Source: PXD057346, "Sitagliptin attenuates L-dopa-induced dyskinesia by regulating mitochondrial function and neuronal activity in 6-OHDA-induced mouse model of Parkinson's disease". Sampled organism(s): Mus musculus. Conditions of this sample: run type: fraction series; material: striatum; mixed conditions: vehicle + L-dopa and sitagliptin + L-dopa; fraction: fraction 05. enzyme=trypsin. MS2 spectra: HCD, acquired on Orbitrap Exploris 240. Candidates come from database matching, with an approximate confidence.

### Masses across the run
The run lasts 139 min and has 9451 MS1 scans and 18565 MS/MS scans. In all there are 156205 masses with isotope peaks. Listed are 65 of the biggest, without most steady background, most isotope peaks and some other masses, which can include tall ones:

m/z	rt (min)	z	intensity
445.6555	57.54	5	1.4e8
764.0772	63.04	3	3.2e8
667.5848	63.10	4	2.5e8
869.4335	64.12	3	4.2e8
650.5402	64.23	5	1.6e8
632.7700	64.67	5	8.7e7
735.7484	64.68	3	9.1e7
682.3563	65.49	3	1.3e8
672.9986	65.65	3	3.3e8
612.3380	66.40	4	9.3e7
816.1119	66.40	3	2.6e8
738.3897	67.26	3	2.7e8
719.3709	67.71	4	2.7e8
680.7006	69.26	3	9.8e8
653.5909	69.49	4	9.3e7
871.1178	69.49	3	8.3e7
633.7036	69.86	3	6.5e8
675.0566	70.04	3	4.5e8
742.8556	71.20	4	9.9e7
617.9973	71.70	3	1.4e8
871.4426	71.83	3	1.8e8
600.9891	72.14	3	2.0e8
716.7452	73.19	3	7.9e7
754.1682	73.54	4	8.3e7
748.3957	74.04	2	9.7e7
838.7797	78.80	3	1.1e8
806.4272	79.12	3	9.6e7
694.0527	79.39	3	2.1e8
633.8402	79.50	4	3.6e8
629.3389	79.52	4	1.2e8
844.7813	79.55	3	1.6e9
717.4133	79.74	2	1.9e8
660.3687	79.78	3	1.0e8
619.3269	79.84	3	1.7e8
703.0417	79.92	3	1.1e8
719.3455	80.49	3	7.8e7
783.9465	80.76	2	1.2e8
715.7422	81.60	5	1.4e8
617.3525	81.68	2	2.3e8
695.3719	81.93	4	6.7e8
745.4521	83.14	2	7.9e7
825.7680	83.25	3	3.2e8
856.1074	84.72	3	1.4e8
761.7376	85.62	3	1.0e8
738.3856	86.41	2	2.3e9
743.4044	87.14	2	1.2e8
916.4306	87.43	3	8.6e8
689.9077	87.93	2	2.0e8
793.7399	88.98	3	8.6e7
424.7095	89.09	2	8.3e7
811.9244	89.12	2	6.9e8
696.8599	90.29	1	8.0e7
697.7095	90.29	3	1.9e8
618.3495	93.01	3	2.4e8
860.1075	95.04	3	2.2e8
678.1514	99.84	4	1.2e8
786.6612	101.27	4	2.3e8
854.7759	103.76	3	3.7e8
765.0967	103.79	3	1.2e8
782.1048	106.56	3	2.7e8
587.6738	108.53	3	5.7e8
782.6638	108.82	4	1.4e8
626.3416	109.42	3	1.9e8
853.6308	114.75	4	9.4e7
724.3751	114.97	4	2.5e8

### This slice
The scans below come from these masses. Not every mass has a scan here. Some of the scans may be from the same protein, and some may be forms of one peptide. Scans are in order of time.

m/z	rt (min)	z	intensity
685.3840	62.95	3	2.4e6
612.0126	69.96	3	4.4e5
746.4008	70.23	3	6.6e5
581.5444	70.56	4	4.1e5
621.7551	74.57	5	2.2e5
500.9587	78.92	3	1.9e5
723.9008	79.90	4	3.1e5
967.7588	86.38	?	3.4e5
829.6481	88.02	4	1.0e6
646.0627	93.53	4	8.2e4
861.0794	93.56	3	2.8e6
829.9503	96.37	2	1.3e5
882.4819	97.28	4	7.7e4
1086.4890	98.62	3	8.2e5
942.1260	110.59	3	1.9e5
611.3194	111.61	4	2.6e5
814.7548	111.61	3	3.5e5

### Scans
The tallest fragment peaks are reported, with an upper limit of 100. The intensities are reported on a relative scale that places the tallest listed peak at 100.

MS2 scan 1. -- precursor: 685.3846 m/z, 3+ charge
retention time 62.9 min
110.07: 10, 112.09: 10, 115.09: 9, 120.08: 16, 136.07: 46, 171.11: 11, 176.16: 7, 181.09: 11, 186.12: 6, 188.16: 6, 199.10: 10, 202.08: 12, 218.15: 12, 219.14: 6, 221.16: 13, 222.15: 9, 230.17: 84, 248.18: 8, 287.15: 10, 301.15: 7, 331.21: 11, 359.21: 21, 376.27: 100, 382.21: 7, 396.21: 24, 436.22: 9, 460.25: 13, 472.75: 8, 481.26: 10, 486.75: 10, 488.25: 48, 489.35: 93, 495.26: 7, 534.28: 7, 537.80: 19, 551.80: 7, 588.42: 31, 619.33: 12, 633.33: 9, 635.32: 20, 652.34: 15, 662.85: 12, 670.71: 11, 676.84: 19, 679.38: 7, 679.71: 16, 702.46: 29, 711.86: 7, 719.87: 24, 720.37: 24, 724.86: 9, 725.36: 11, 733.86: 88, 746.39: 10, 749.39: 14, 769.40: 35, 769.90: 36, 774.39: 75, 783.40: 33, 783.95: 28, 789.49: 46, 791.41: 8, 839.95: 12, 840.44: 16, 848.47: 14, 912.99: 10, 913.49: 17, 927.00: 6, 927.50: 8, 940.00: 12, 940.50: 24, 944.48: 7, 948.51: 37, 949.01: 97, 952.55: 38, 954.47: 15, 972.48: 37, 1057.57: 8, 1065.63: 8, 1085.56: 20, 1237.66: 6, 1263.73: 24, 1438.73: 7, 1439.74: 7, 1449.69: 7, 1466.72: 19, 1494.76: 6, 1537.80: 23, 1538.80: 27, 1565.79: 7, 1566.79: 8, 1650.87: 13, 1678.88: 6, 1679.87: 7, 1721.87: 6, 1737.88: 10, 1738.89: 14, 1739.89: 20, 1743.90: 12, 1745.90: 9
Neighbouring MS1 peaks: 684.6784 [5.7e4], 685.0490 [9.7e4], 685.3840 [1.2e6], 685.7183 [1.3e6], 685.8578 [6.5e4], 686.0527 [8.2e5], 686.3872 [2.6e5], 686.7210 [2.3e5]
Match: [TMT6plex]-EEFRPTIYSNVIK[TMT6plex] [very high]
Assignments: 376.27 (y_1), 489.35 (y_2), 588.42 (y_3), 702.46 (y_4), 789.49 (y_5), 952.55 (y_6), 1065.63 (y_7), 1263.73 (y_9), 783.95 (y_11++), 848.47 (y_12++), 359.21 (b_1), 488.25 (b_2), 635.32 (b_3), 791.41 (b_4), 396.21 (b_4++), 495.26 (b_6++), 551.80 (b_7++), 633.33 (b_8++), 676.84 (b_9++), 1466.72 (b_10), 733.86 (b_10++), 1565.79 (b_11), 783.40 (b_11++), 1678.88 (b_12), 839.95 (b_12++), 774.39 (b_4-NH3), 436.22 (b_5-NH3++), 972.48 (b_6-NH3), 486.75 (b_6-NH3++), 1085.56 (b_7-NH3), 1449.69 (b_10-NH3), 724.86 (b_10-H2O++), 725.36 (b_10-NH3++), 331.21 (a_1), 460.25 (a_2), 1438.73 (a_10), 1537.80 (a_11), 1650.87 (a_12), 679.38 (p-H2O+++), 679.71 (p-NH3+++), 171.11 (int. PT-CO), 181.09 (int. PT-H2O), 199.10 (int. PT), 202.08 (int. SN), 301.15 (int. SNV), 112.09 (immonium R-NH3), 120.08 (immonium F), 136.07 (immonium Y), 230.17 (cleaved tag), 1439.74 (a_10 13C), 1538.80 (a_11 13C), 1566.79 (b_11 13C), 1679.87 (b_12 13C)

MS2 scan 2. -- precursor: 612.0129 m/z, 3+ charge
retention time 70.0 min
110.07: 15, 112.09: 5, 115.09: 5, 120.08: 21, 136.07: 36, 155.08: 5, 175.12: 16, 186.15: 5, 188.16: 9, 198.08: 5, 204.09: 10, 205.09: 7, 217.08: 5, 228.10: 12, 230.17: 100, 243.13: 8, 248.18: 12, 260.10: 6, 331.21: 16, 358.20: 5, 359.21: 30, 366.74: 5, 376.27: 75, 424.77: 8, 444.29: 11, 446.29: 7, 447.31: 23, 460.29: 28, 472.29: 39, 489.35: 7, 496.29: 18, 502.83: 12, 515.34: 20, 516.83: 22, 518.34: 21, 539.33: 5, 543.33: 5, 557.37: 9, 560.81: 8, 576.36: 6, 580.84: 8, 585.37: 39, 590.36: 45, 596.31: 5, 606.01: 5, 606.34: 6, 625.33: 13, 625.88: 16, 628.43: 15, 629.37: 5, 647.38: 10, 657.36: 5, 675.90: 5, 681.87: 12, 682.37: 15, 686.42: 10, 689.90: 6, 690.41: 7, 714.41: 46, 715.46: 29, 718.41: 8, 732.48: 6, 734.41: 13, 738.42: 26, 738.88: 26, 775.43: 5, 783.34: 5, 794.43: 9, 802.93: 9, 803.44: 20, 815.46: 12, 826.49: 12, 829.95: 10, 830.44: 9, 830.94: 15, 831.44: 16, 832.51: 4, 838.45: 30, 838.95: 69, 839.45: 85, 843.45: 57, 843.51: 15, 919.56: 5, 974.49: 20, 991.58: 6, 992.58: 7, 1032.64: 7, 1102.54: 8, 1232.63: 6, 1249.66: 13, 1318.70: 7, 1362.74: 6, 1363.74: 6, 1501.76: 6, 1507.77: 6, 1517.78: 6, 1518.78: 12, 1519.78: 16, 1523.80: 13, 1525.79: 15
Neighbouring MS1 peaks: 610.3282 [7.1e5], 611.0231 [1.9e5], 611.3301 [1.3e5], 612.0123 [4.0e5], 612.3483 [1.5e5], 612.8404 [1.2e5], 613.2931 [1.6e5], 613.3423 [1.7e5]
Match: [TMT6plex]-ELLEEMQSLRK[TMT6plex] [very high]
Assignments: 376.27 (y_1), 732.48 (y_4), 366.74 (y_4++), 991.58 (y_6), 496.29 (y_6++), 560.81 (y_7++), 1249.66 (y_8), 625.33 (y_8++), 1362.74 (y_9), 681.87 (y_9++), 738.42 (y_10++), 359.21 (b_1), 472.29 (b_2), 585.37 (b_3), 714.41 (b_4), 843.45 (b_5), 974.49 (b_6), 1102.54 (b_7), 515.34 (y_2-NH3), 628.43 (y_3-NH3), 715.46 (y_4-NH3), 843.51 (y_5-NH3), 1232.63 (y_8-NH3), 331.21 (a_1), 444.29 (a_2), 557.37 (a_3), 686.42 (a_4), 815.46 (a_5), 606.01 (p-H2O+++), 112.09 (immonium R-NH3), 230.17 (cleaved tag), 606.34 (p-H2O+++ 13C), 682.37 (y_9++ 13C), 992.58 (y_6 13C), 1363.74 (y_9 13C)

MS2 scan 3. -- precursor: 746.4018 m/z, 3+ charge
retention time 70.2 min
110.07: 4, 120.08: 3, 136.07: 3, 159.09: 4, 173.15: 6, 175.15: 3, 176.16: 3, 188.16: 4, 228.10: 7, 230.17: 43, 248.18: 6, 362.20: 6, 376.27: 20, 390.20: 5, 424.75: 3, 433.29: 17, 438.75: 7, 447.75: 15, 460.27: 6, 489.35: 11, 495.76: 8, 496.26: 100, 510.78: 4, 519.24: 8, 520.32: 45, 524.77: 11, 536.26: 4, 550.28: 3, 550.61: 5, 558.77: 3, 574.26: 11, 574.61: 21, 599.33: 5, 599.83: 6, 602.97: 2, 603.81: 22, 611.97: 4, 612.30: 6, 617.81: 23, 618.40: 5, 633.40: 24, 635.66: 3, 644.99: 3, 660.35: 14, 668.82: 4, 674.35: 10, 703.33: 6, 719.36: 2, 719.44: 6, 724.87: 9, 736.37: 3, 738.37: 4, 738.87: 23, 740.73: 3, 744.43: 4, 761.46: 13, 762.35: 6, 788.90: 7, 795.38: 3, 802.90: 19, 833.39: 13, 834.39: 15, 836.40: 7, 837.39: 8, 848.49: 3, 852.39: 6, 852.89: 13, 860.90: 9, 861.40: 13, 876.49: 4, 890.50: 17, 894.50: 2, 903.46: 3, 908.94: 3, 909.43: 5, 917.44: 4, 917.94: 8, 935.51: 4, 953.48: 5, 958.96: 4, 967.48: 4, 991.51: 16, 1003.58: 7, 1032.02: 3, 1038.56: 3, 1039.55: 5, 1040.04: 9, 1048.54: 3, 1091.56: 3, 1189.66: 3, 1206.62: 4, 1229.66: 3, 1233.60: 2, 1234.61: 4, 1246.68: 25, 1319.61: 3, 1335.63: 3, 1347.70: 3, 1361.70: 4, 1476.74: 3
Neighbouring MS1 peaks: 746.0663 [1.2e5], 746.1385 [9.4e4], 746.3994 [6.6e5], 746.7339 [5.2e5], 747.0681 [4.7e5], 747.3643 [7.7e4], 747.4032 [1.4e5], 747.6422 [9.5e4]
Match: [TMT6plex]-C[Carbamidomethyl]EK[TMT6plex]N[Deamidated]GWLEQISGK[TMT6plex] [very high]
Assignments: 376.27 (y_1), 433.29 (y_2), 520.32 (y_3), 633.40 (y_4), 761.46 (y_5), 890.50 (y_6), 1003.58 (y_7), 1189.66 (y_8), 1246.68 (y_9), 1361.70 (y_10), 390.20 (b_1), 519.24 (b_2), 876.49 (b_3), 438.75 (b_3++), 991.51 (b_4), 496.26 (b_4++), 1048.54 (b_5), 524.77 (b_5++), 1234.61 (b_6), 617.81 (b_6++), 674.35 (b_7++), 1476.74 (b_8), 738.87 (b_8++), 802.90 (b_9++), 744.43 (y_5-NH3), 1229.66 (y_9-NH3), 362.20 (a_1), 848.49 (a_3), 1206.62 (a_6), 740.73 (p-NH3+++), 159.09 (immonium W), 230.17 (cleaved tag)

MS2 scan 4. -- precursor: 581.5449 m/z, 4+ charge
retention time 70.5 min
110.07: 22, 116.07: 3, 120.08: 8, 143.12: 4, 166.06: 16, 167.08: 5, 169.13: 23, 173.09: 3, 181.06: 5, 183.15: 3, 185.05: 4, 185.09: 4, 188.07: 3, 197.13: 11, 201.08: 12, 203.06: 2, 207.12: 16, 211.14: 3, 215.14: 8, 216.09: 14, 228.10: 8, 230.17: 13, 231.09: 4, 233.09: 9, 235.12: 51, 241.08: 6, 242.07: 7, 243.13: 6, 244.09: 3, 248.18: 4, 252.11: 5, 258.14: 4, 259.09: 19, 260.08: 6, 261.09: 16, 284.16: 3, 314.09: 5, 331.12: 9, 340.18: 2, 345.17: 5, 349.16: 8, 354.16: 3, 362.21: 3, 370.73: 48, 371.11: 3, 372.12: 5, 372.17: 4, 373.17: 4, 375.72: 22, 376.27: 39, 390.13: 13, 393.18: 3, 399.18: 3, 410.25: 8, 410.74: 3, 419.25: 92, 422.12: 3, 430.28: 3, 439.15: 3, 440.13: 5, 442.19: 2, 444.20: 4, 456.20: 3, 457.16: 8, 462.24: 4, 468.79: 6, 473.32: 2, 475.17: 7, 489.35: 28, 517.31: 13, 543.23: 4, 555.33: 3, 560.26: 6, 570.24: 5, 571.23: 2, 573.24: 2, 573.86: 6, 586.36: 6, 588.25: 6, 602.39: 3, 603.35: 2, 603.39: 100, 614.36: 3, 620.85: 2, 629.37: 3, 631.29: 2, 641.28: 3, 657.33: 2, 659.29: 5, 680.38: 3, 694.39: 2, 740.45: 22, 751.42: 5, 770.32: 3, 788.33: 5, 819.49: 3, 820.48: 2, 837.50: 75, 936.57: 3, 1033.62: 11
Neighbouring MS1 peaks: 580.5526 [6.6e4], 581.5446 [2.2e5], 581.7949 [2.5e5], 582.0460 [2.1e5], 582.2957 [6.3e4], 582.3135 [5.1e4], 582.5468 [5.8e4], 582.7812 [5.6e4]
Match: SQDSGIAEMEELPVPHNIK[TMT6plex] [very high]
Assignments: 376.27 (y_1), 489.35 (y_2), 603.39 (y_3), 740.45 (y_4), 370.73 (y_4++), 837.50 (y_5), 419.25 (y_5++), 936.57 (y_6), 468.79 (y_6++), 1033.62 (y_7), 517.31 (y_7++), 573.86 (y_8++), 216.09 (b_2), 331.12 (b_3), 475.17 (b_5), 588.25 (b_6), 659.29 (b_7), 788.33 (b_8), 586.36 (y_3-NH3), 362.21 (y_4-NH3++), 820.48 (y_5-NH3), 410.74 (y_5-NH3++), 629.37 (y_9-H2O++), 314.09 (b_3-NH3), 457.16 (b_5-H2O), 570.24 (b_6-H2O), 571.23 (b_6-NH3), 641.28 (b_7-H2O), 770.32 (b_8-H2O), 560.26 (a_6), 631.29 (a_7), 169.13 (int. PV-CO), 173.09 (int. AE-CO), 183.15 (int. LP-CO), 185.05 (int. DS-H2O), 197.13 (int. PV), 201.08 (int. AE), 203.06 (int. DS), 207.12 (int. PH-CO), 211.14 (int. LP), 215.14 (int. EL-CO), 231.09 (int. EE-CO), 233.09 (int. EM-CO), 235.12 (int. PH), 241.08 (int. EE-H2O), 242.07 (int. DSG-H2O), 243.13 (int. EL), 244.09 (int. QD), 252.11 (int. HN), 258.14 (int. SGI), 259.09 (int. EE), 260.08 (int. DSG), 261.09 (int. EM), 340.18 (int. ELP), 349.16 (int. PHN), 354.16 (int. EEL-H2O), 372.12 (int. EME-H2O), 372.17 (int. EEL), 373.17 (int. DSGI), 390.13 (int. EME), 462.24 (int. PHNI), 110.07 (immonium H), 230.17 (cleaved tag)

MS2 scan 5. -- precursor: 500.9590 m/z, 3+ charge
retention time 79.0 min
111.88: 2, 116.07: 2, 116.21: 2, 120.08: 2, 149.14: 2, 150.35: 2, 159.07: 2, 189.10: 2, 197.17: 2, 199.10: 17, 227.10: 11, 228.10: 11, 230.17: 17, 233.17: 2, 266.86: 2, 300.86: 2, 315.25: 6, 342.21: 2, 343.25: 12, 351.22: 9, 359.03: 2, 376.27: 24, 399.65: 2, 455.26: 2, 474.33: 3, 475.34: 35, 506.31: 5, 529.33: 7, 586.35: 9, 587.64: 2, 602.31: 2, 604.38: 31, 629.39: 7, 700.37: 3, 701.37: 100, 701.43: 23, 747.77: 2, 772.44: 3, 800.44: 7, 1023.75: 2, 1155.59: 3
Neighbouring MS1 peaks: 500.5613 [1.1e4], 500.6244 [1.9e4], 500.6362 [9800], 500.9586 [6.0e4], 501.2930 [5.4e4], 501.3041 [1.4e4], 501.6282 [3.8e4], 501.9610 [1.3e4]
Match: [TMT6plex]-LWGDVPEVK[TMT6plex] [very high]
Assignments: 376.27 (y_1), 475.34 (y_2), 604.38 (y_3), 701.43 (y_4), 351.22 (y_4++), 343.25 (b_1), 529.33 (b_2), 586.35 (b_3), 701.37 (b_4), 800.44 (b_5), 342.21 (y_4-H2O++), 315.25 (a_1), 772.44 (a_5), 199.10 (int. PE-CO), 227.10 (int. PE), 230.17 (cleaved tag)

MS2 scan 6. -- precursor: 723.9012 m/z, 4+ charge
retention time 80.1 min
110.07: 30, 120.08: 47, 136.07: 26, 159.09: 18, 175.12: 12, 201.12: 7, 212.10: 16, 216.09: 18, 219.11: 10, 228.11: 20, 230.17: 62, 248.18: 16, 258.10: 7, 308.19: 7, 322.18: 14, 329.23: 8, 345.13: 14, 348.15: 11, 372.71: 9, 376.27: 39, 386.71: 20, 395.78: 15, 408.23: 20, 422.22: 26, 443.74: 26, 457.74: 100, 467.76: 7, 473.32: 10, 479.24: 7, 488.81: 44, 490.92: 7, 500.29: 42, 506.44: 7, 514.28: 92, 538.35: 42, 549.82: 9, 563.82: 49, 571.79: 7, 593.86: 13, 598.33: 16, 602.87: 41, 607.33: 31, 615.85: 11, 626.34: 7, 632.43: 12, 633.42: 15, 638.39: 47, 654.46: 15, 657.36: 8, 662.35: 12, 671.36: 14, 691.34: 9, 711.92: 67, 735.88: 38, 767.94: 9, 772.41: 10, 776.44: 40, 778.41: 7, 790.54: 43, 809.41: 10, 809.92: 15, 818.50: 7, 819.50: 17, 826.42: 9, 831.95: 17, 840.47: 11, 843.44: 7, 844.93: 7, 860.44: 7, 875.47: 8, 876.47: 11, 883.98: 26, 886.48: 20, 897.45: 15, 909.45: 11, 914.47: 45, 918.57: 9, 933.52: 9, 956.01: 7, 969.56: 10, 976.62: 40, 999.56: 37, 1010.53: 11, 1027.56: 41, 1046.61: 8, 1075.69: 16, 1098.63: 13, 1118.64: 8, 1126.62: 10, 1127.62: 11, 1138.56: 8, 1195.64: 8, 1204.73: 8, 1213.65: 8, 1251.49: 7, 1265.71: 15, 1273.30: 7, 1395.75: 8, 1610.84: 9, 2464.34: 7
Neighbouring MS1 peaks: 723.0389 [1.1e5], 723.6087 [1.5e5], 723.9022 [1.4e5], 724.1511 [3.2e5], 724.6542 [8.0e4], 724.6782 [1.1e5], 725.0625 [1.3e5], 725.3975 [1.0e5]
Match: [TMT6plex]-RQEEAALVSQEFAEVWGK[TMT6plex]K[TMT6plex] [very high]
Assignments: 376.27 (y_1), 790.54 (y_3), 395.78 (y_3++), 976.62 (y_4), 488.81 (y_4++), 1075.69 (y_5), 538.35 (y_5++), 1204.73 (y_6), 602.87 (y_6++), 638.39 (y_7++), 711.92 (y_8++), 776.44 (y_9++), 840.47 (y_10++), 883.98 (y_11++), 933.52 (y_12++), 322.18 (b_3++), 772.41 (b_4), 386.71 (b_4++), 843.44 (b_5), 422.22 (b_5++), 914.47 (b_6), 457.74 (b_6++), 1027.56 (b_7), 514.28 (b_7++), 1126.62 (b_8), 563.82 (b_8++), 1213.65 (b_9), 607.33 (b_9++), 671.36 (b_10++), 735.88 (b_11++), 809.41 (b_12++), 844.93 (b_13++), 909.45 (b_14++), 593.86 (y_6-H2O++), 831.95 (y_10-NH3++), 875.47 (y_11-NH3++), 626.34 (b_3-NH3), 826.42 (b_5-NH3), 897.45 (b_6-NH3), 1010.53 (b_7-NH3), 1195.64 (b_9-H2O), 598.33 (b_9-H2O++), 662.35 (b_10-H2O++), 886.48 (a_6), 999.56 (a_7), 1098.63 (a_8), 216.09 (int. SQ), 219.11 (int. FA), 258.10 (int. QE), 345.13 (int. SQE), 348.15 (int. EFA), 120.08 (immonium F), 159.09 (immonium W), 230.17 (cleaved tag), 809.92 (b_12++ 13C), 1127.62 (b_8 13C)

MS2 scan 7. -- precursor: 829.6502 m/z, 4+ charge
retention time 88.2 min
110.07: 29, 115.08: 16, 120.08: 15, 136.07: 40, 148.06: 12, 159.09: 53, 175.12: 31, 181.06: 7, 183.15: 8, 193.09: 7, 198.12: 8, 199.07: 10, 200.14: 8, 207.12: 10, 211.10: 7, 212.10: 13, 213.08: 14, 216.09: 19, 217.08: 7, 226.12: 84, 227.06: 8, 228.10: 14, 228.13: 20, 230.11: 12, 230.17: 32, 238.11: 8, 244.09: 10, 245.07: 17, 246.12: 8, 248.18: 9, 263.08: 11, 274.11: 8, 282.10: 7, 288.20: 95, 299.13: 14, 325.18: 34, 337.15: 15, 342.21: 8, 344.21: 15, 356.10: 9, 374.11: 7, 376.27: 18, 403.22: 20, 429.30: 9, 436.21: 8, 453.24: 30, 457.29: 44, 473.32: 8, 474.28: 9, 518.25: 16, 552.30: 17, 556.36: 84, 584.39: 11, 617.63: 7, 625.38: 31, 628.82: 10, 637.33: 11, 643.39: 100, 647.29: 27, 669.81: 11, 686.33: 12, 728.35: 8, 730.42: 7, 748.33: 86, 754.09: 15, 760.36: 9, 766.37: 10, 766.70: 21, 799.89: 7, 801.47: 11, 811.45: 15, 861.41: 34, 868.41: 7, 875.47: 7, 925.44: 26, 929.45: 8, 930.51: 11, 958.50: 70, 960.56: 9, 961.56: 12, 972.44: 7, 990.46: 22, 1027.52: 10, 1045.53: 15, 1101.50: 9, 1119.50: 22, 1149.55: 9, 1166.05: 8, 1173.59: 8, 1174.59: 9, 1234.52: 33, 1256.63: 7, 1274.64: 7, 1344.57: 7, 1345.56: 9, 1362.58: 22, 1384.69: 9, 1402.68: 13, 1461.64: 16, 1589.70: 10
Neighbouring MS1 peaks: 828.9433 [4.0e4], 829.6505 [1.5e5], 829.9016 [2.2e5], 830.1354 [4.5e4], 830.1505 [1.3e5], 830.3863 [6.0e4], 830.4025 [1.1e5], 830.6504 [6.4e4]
Match: [TMT6plex]-NLVSWESQTQPQVQVQDEEITEDDLR [very high]
Assignments: 175.12 (y_1), 288.20 (y_2), 403.22 (y_3), 518.25 (y_4), 647.29 (y_5), 748.33 (y_6), 861.41 (y_7), 990.46 (y_8), 1119.50 (y_9), 1234.52 (y_10), 1362.58 (y_11), 1461.64 (y_12), 1589.70 (y_13), 344.21 (b_1), 457.29 (b_2), 556.36 (b_3), 643.39 (b_4), 958.50 (b_6), 1045.53 (b_7), 1173.59 (b_8), 1274.64 (b_9), 1402.68 (b_10), 972.44 (y_8-H2O), 1101.50 (y_9-H2O), 1344.57 (y_11-H2O), 1345.56 (y_11-NH3), 625.38 (b_4-H2O), 811.45 (b_5-H2O), 1027.52 (b_7-H2O), 1256.63 (b_9-H2O), 1384.69 (b_10-H2O), 429.30 (a_2), 930.51 (a_6), 198.12 (int. QP-CO), 199.07 (int. ES-H2O), 200.14 (int. QV-CO), 212.10 (int. QT-H2O), 216.09 (int. SQ), 217.08 (int. ES), 226.12 (int. QP), 227.06 (int. DE-H2O), 228.13 (int. QV), 230.11 (int. QT), 244.09 (int. QD), 245.07 (int. DE), 246.12 (int. SW-CO), 274.11 (int. SW), 325.18 (int. PQV), 356.10 (int. DEE-H2O), 374.11 (int. DEE), 453.24 (int. QPQV), 552.30 (int. PQVQV), 159.09 (immonium W), 230.17 (cleaved tag), 1174.59 (b_8 13C)

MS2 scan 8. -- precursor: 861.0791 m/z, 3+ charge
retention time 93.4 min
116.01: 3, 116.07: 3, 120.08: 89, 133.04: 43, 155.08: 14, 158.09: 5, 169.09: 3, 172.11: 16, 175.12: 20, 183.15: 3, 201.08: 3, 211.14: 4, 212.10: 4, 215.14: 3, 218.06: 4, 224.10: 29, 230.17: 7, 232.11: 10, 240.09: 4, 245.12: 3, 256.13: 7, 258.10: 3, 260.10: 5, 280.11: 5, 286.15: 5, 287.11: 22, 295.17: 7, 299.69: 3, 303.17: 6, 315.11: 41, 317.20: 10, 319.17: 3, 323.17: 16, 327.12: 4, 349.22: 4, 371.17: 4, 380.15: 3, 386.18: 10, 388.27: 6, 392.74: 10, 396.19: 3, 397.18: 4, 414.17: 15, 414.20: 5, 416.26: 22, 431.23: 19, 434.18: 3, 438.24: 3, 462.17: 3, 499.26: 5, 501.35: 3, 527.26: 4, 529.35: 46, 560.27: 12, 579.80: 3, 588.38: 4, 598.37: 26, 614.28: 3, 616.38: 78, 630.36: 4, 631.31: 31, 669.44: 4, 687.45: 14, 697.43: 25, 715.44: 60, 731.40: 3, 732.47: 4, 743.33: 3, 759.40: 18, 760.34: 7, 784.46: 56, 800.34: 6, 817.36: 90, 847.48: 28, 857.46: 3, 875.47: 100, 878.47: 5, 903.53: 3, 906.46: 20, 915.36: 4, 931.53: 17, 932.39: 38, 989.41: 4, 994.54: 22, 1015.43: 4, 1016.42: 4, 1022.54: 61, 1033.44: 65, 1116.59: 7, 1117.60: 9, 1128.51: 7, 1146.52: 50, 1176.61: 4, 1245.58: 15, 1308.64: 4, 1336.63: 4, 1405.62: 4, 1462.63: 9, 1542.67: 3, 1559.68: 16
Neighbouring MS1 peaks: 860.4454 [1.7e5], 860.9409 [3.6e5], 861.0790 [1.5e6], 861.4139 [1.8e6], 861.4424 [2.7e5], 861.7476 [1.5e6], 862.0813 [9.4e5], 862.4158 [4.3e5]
Match: [TMT6plex]-SVLSVC[Carbamidomethyl]FPGC[Carbamidomethyl]VLTN[Deamidated]GEAEQQR [very high]
Assignments: 175.12 (y_1), 303.17 (y_2), 431.23 (y_3), 560.27 (y_4), 631.31 (y_5), 760.34 (y_6), 817.36 (y_7), 932.39 (y_8), 1033.44 (y_9), 1146.52 (y_10), 1245.58 (y_11), 1405.62 (y_12), 1462.63 (y_13), 1559.68 (y_14), 317.20 (b_1), 416.26 (b_2), 529.35 (b_3), 616.38 (b_4), 715.44 (b_5), 875.47 (b_6), 1022.54 (b_7), 1176.61 (b_9), 1336.63 (b_10), 158.09 (y_1-NH3), 286.15 (y_2-NH3), 414.20 (y_3-NH3), 614.28 (y_5-NH3), 800.34 (y_7-NH3), 915.36 (y_8-NH3), 1015.43 (y_9-H2O), 1016.42 (y_9-NH3), 1128.51 (y_10-H2O), 1542.67 (y_14-NH3), 598.37 (b_4-H2O), 697.43 (b_5-H2O), 857.46 (b_6-H2O), 388.27 (a_2), 501.35 (a_3), 588.38 (a_4), 687.45 (a_5), 847.48 (a_6), 994.54 (a_7), 1308.64 (a_10), 155.08 (int. PG), 201.08 (int. EA), 215.14 (int. LT), 218.06 (int. GC[Carbamidomethyl]), 232.11 (int. VC[Carbamidomethyl]-CO), 240.09 (int. EQ-H2O), 245.12 (int. FP), 258.10 (int. EQ), 260.10 (int. VC[Carbamidomethyl]), 315.11 (int. PGC[Carbamidomethyl]), 414.17 (int. PGC[Carbamidomethyl]V), 462.17 (int. C[Carbamidomethyl]FPG), 527.26 (int. PGC[Carbamidomethyl]VL), 120.08 (immonium F), 133.04 (immonium C(cam)), 230.17 (cleaved tag)

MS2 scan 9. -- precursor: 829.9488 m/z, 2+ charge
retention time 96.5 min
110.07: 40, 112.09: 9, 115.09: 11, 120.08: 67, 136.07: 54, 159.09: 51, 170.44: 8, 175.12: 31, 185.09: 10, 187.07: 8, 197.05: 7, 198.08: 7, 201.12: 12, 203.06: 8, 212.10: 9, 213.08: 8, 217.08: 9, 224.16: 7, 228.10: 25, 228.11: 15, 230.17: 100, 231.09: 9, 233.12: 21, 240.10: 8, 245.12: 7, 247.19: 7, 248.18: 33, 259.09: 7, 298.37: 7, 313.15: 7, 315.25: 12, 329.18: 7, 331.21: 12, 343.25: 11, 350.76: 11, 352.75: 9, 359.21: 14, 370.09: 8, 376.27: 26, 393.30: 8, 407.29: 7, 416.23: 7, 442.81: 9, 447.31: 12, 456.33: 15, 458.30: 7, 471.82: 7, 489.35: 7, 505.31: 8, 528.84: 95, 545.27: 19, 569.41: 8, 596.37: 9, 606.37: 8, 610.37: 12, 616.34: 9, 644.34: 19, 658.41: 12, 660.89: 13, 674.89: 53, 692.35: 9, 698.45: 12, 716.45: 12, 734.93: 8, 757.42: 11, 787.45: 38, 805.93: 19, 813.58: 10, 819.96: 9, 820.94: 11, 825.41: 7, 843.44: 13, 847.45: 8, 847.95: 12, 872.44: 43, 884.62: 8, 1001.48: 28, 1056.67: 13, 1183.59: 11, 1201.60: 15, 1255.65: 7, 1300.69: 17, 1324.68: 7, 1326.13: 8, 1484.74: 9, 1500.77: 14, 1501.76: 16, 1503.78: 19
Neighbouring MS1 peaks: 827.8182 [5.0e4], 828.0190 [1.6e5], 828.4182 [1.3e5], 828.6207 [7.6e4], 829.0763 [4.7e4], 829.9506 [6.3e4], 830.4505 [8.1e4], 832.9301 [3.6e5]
Match: [TMT6plex]-EGEVLDELSLLGR [very high]
Assignments: 175.12 (y_1), 458.30 (y_4), 658.41 (y_6), 787.45 (y_7), 1300.69 (y_12), 359.21 (b_1), 416.23 (b_2), 545.27 (b_3), 644.34 (b_4), 757.42 (b_5), 872.44 (b_6), 1001.48 (b_7), 1201.60 (b_9), 1183.59 (b_9-H2O), 331.21 (a_1), 820.94 (p-H2O++), 112.09 (immonium R-NH3), 230.17 (cleaved tag)

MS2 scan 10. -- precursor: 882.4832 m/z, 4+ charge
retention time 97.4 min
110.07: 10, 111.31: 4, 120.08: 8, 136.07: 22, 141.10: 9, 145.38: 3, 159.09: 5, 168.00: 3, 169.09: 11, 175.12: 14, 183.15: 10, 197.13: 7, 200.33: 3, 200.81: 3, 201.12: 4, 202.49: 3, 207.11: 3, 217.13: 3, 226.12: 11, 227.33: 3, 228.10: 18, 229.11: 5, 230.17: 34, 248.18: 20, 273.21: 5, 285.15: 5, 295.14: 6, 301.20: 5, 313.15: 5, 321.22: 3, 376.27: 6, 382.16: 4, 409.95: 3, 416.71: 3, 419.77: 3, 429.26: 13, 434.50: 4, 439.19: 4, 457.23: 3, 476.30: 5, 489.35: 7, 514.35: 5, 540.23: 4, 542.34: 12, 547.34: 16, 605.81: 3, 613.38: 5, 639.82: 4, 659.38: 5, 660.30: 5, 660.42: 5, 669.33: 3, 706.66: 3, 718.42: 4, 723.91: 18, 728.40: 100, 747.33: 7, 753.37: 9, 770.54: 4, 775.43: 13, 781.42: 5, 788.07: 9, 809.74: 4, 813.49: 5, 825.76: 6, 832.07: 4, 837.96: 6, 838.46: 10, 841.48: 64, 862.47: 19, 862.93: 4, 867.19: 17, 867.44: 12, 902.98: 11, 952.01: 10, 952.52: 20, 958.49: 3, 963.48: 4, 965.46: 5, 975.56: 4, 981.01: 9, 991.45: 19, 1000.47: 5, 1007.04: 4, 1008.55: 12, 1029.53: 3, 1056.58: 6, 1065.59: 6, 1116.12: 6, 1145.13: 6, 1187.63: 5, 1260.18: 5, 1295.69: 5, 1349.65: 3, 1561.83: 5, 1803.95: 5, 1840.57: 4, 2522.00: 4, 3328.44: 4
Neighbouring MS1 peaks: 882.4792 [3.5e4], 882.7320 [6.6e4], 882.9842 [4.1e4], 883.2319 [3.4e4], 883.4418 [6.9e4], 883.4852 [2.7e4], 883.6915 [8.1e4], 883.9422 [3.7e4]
Match: [TMT6plex]-AQIADLPAGSSGTILVELDEGQK[TMT6plex]PYLVQR [very high]
Assignments: 175.12 (y_1), 775.43 (y_6), 659.38 (y_9++), 723.91 (y_10++), 1561.83 (y_11), 781.42 (y_11++), 837.96 (y_12++), 1803.95 (y_13), 952.01 (y_14++), 1008.55 (y_15++), 1187.63 (y_19++), 301.20 (b_1), 429.26 (b_2), 542.34 (b_3), 613.38 (b_4), 728.40 (b_5), 841.48 (b_6), 1056.58 (y_16-NH3++), 273.21 (a_1), 514.35 (a_3), 813.49 (a_6), 226.12 (int. PAG), 313.15 (int. PAGS), 136.07 (immonium Y), 230.17 (cleaved tag), 838.46 (y_12++ 13C), 952.52 (y_14++ 13C)

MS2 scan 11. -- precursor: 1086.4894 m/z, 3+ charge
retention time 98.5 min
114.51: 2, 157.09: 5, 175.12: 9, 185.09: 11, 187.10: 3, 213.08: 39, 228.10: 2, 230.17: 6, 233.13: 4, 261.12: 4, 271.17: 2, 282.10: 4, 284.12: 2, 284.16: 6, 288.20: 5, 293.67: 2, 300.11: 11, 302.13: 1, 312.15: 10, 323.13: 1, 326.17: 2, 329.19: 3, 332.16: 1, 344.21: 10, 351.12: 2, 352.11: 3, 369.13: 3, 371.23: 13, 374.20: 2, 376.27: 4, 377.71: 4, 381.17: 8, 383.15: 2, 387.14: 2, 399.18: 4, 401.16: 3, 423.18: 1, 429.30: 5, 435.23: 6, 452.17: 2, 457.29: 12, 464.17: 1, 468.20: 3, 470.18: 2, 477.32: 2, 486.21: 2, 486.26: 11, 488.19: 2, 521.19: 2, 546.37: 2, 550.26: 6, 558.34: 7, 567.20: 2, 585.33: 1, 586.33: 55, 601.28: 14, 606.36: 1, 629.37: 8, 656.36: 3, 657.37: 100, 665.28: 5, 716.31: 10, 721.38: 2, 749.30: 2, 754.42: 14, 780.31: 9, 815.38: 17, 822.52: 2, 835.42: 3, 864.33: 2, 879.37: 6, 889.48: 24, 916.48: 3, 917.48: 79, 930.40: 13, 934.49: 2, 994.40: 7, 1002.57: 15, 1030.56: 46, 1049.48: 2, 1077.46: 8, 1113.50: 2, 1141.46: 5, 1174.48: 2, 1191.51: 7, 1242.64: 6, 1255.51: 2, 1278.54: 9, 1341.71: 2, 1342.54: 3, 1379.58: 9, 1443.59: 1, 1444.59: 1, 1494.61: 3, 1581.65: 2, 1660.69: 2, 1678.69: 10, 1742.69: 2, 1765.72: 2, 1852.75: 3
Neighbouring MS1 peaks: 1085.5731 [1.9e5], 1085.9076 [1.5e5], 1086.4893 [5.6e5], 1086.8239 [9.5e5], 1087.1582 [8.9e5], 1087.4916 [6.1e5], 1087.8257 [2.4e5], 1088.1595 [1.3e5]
Match: [TMT6plex]-NLEAPYIPDVSSPSDTSNFDVDDDM[Oxidation]LR [very high]
Assignments: 175.12 (y_1), 288.20 (y_2), 435.23 (y_3), 550.26 (y_4), 665.28 (y_5), 780.31 (y_6), 879.37 (y_7), 994.40 (y_8), 1141.46 (y_9), 1255.51 (y_10), 1342.54 (y_11), 1443.59 (y_12), 1742.69 (y_15), 344.21 (b_1), 457.29 (b_2), 586.33 (b_3), 657.37 (b_4), 754.42 (b_5), 917.48 (b_6), 1030.56 (b_7), 1242.64 (b_9), 1341.71 (b_10), 271.17 (y_2-NH3), 371.23 (y_3-CH4SO), 486.26 (y_4-CH4SO), 601.28 (y_5-CH4SO), 716.31 (y_6-CH4SO), 815.38 (y_7-CH4SO), 930.40 (y_8-CH4SO), 1077.46 (y_9-CH4SO), 1191.51 (y_10-CH4SO), 1278.54 (y_11-CH4SO), 1379.58 (y_12-CH4SO), 1494.61 (y_13-CH4SO), 1581.65 (y_14-CH4SO), 1678.69 (y_15-CH4SO), 1765.72 (y_16-CH4SO), 1852.75 (y_17-CH4SO), 429.30 (a_2), 558.34 (a_3), 629.37 (a_4), 889.48 (a_6), 1002.57 (a_7), 157.09 (int. SP-CO), 185.09 (int. SP), 187.10 (int. VS), 213.08 (int. PD), 233.13 (int. PY-CO), 261.12 (int. PY), 282.10 (int. PSD-H2O), 284.12 (int. DVS-H2O), 300.11 (int. PSD), 302.13 (int. DVS), 312.15 (int. PDV), 326.17 (int. IPD), 332.16 (int. APY), 374.20 (int. PYI), 387.14 (int. SPSD), 399.18 (int. PDVS), 401.16 (int. PSDT), 464.17 (int. SNFD), 486.21 (int. PDVSS), 488.19 (int. PSDTS), 230.17 (cleaved tag), 1444.59 (y_12 13C)

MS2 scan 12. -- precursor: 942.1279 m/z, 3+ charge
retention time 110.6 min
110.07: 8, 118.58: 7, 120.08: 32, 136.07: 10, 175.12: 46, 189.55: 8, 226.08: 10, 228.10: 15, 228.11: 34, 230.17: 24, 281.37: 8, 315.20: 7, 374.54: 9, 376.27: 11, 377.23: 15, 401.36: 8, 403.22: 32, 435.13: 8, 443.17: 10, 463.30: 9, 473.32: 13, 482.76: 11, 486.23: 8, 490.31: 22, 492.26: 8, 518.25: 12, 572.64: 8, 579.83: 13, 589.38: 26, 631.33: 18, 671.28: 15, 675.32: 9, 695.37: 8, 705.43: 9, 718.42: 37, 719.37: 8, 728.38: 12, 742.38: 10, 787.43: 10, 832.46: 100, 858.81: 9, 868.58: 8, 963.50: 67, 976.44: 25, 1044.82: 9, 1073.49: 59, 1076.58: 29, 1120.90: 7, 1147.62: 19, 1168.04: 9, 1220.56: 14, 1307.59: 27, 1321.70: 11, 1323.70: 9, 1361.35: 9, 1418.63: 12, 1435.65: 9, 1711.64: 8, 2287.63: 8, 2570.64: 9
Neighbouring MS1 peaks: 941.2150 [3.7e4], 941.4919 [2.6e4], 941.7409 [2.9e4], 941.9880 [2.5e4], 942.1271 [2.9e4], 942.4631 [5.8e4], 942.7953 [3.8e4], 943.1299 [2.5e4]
Match: [TMT6plex]-FLVENMLANQQSFPSEEIDLDR [very high]
Assignments: 175.12 (y_1), 403.22 (y_3), 518.25 (y_4), 631.33 (y_5), 976.44 (y_8), 1073.49 (y_9), 1220.56 (y_10), 1307.59 (y_11), 1435.65 (y_12), 377.23 (b_1), 490.31 (b_2), 589.38 (b_3), 718.42 (b_4), 832.46 (b_5), 963.50 (b_6), 1076.58 (b_7), 1147.62 (b_8), 1418.63 (y_12-NH3), 443.17 (int. PSEE), 671.28 (int. PSEEID), 120.08 (immonium F), 230.17 (cleaved tag)

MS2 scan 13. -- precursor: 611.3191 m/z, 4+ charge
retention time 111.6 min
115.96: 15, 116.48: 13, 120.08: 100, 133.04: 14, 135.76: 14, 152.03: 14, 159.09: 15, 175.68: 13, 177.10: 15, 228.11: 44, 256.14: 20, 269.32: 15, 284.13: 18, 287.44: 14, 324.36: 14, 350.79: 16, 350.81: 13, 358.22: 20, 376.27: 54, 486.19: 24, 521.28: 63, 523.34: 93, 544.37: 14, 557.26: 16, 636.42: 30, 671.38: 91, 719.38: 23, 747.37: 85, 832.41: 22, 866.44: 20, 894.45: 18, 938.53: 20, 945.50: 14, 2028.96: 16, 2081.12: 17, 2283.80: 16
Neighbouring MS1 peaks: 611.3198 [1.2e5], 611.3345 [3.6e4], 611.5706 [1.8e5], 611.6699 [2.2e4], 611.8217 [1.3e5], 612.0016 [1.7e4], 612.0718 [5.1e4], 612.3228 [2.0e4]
Match: [TMT6plex]-QYPEFPWSDVQAEIFK[TMT6plex] [high]
Assignments: 376.27 (y_1), 523.34 (y_2), 636.42 (y_3), 358.22 (b_1), 521.28 (b_2), 747.37 (b_4), 894.45 (b_5), 719.38 (a_4), 866.44 (a_5), 256.14 (int. PW-CO), 284.13 (int. PW), 486.19 (int. PWSD), 120.08 (immonium F), 159.09 (immonium W)

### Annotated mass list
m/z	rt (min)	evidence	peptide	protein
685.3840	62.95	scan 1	[TMT6plex]-EEFRPTIYSNVIK[TMT6plex]	Gna13
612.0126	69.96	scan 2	[TMT6plex]-ELLEEMQSLRK[TMT6plex]	Cdc42bpb
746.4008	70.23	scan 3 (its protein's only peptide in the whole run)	[TMT6plex]-C[Carbamidomethyl]EK[TMT6plex]N[Deamidated]GWLEQISGK[TMT6plex]	Hp1bp3 (rests on one peptide)
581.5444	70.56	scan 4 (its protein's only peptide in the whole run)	SQDSGIAEMEELPVPHNIK[TMT6plex]	Phyhipl (rests on one peptide)
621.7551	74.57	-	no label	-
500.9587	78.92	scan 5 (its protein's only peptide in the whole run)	[TMT6plex]-LWGDVPEVK[TMT6plex]	Shank2 (rests on one peptide)
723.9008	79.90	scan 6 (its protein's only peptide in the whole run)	[TMT6plex]-RQEEAALVSQEFAEVWGK[TMT6plex]K[TMT6plex]	Ace (rests on one peptide)
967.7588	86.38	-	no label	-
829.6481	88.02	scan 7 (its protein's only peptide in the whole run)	[TMT6plex]-NLVSWESQTQPQVQVQDEEITEDDLR	Stx7 (rests on one peptide)
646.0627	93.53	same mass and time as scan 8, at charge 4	[TMT6plex]-SVLSVC[Carbamidomethyl]FPGC[Carbamidomethyl]VLTN[Deamidated]GEAEQQR	Gna13
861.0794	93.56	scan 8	[TMT6plex]-SVLSVC[Carbamidomethyl]FPGC[Carbamidomethyl]VLTN[Deamidated]GEAEQQR	Gna13
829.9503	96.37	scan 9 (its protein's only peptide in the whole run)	[TMT6plex]-EGEVLDELSLLGR	Pcnx1 (rests on one peptide)
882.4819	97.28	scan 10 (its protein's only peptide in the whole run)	[TMT6plex]-AQIADLPAGSSGTILVELDEGQK[TMT6plex]PYLVQR	Btaf1 (rests on one peptide)
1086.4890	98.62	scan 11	[TMT6plex]-NLEAPYIPDVSSPSDTSNFDVDDDM[Oxidation]LR	Cdc42bpb
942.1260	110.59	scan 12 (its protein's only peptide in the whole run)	[TMT6plex]-FLVENMLANQQSFPSEEIDLDR	Rab32 (rests on one peptide)
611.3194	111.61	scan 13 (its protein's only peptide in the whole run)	[TMT6plex]-QYPEFPWSDVQAEIFK[TMT6plex]	Ttll12 (rests on one peptide)
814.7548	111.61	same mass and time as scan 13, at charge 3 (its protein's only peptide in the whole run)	[TMT6plex]-QYPEFPWSDVQAEIFK[TMT6plex]	Ttll12 (rests on one peptide)

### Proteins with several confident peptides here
- Scans 1 and 8: 2 peptides of Guanine nucleotide-binding protein subunit alpha-13 (Gna13, P27601). These scans cover residues 9-29 and 82-94 of its 377 residues.
- Scans 2 and 11: 2 peptides of Serine/threonine-protein kinase MRCK beta (Cdc42bpb, Q7TT50). These scans cover residues 352-378 and 920-930 of its 1713 residues.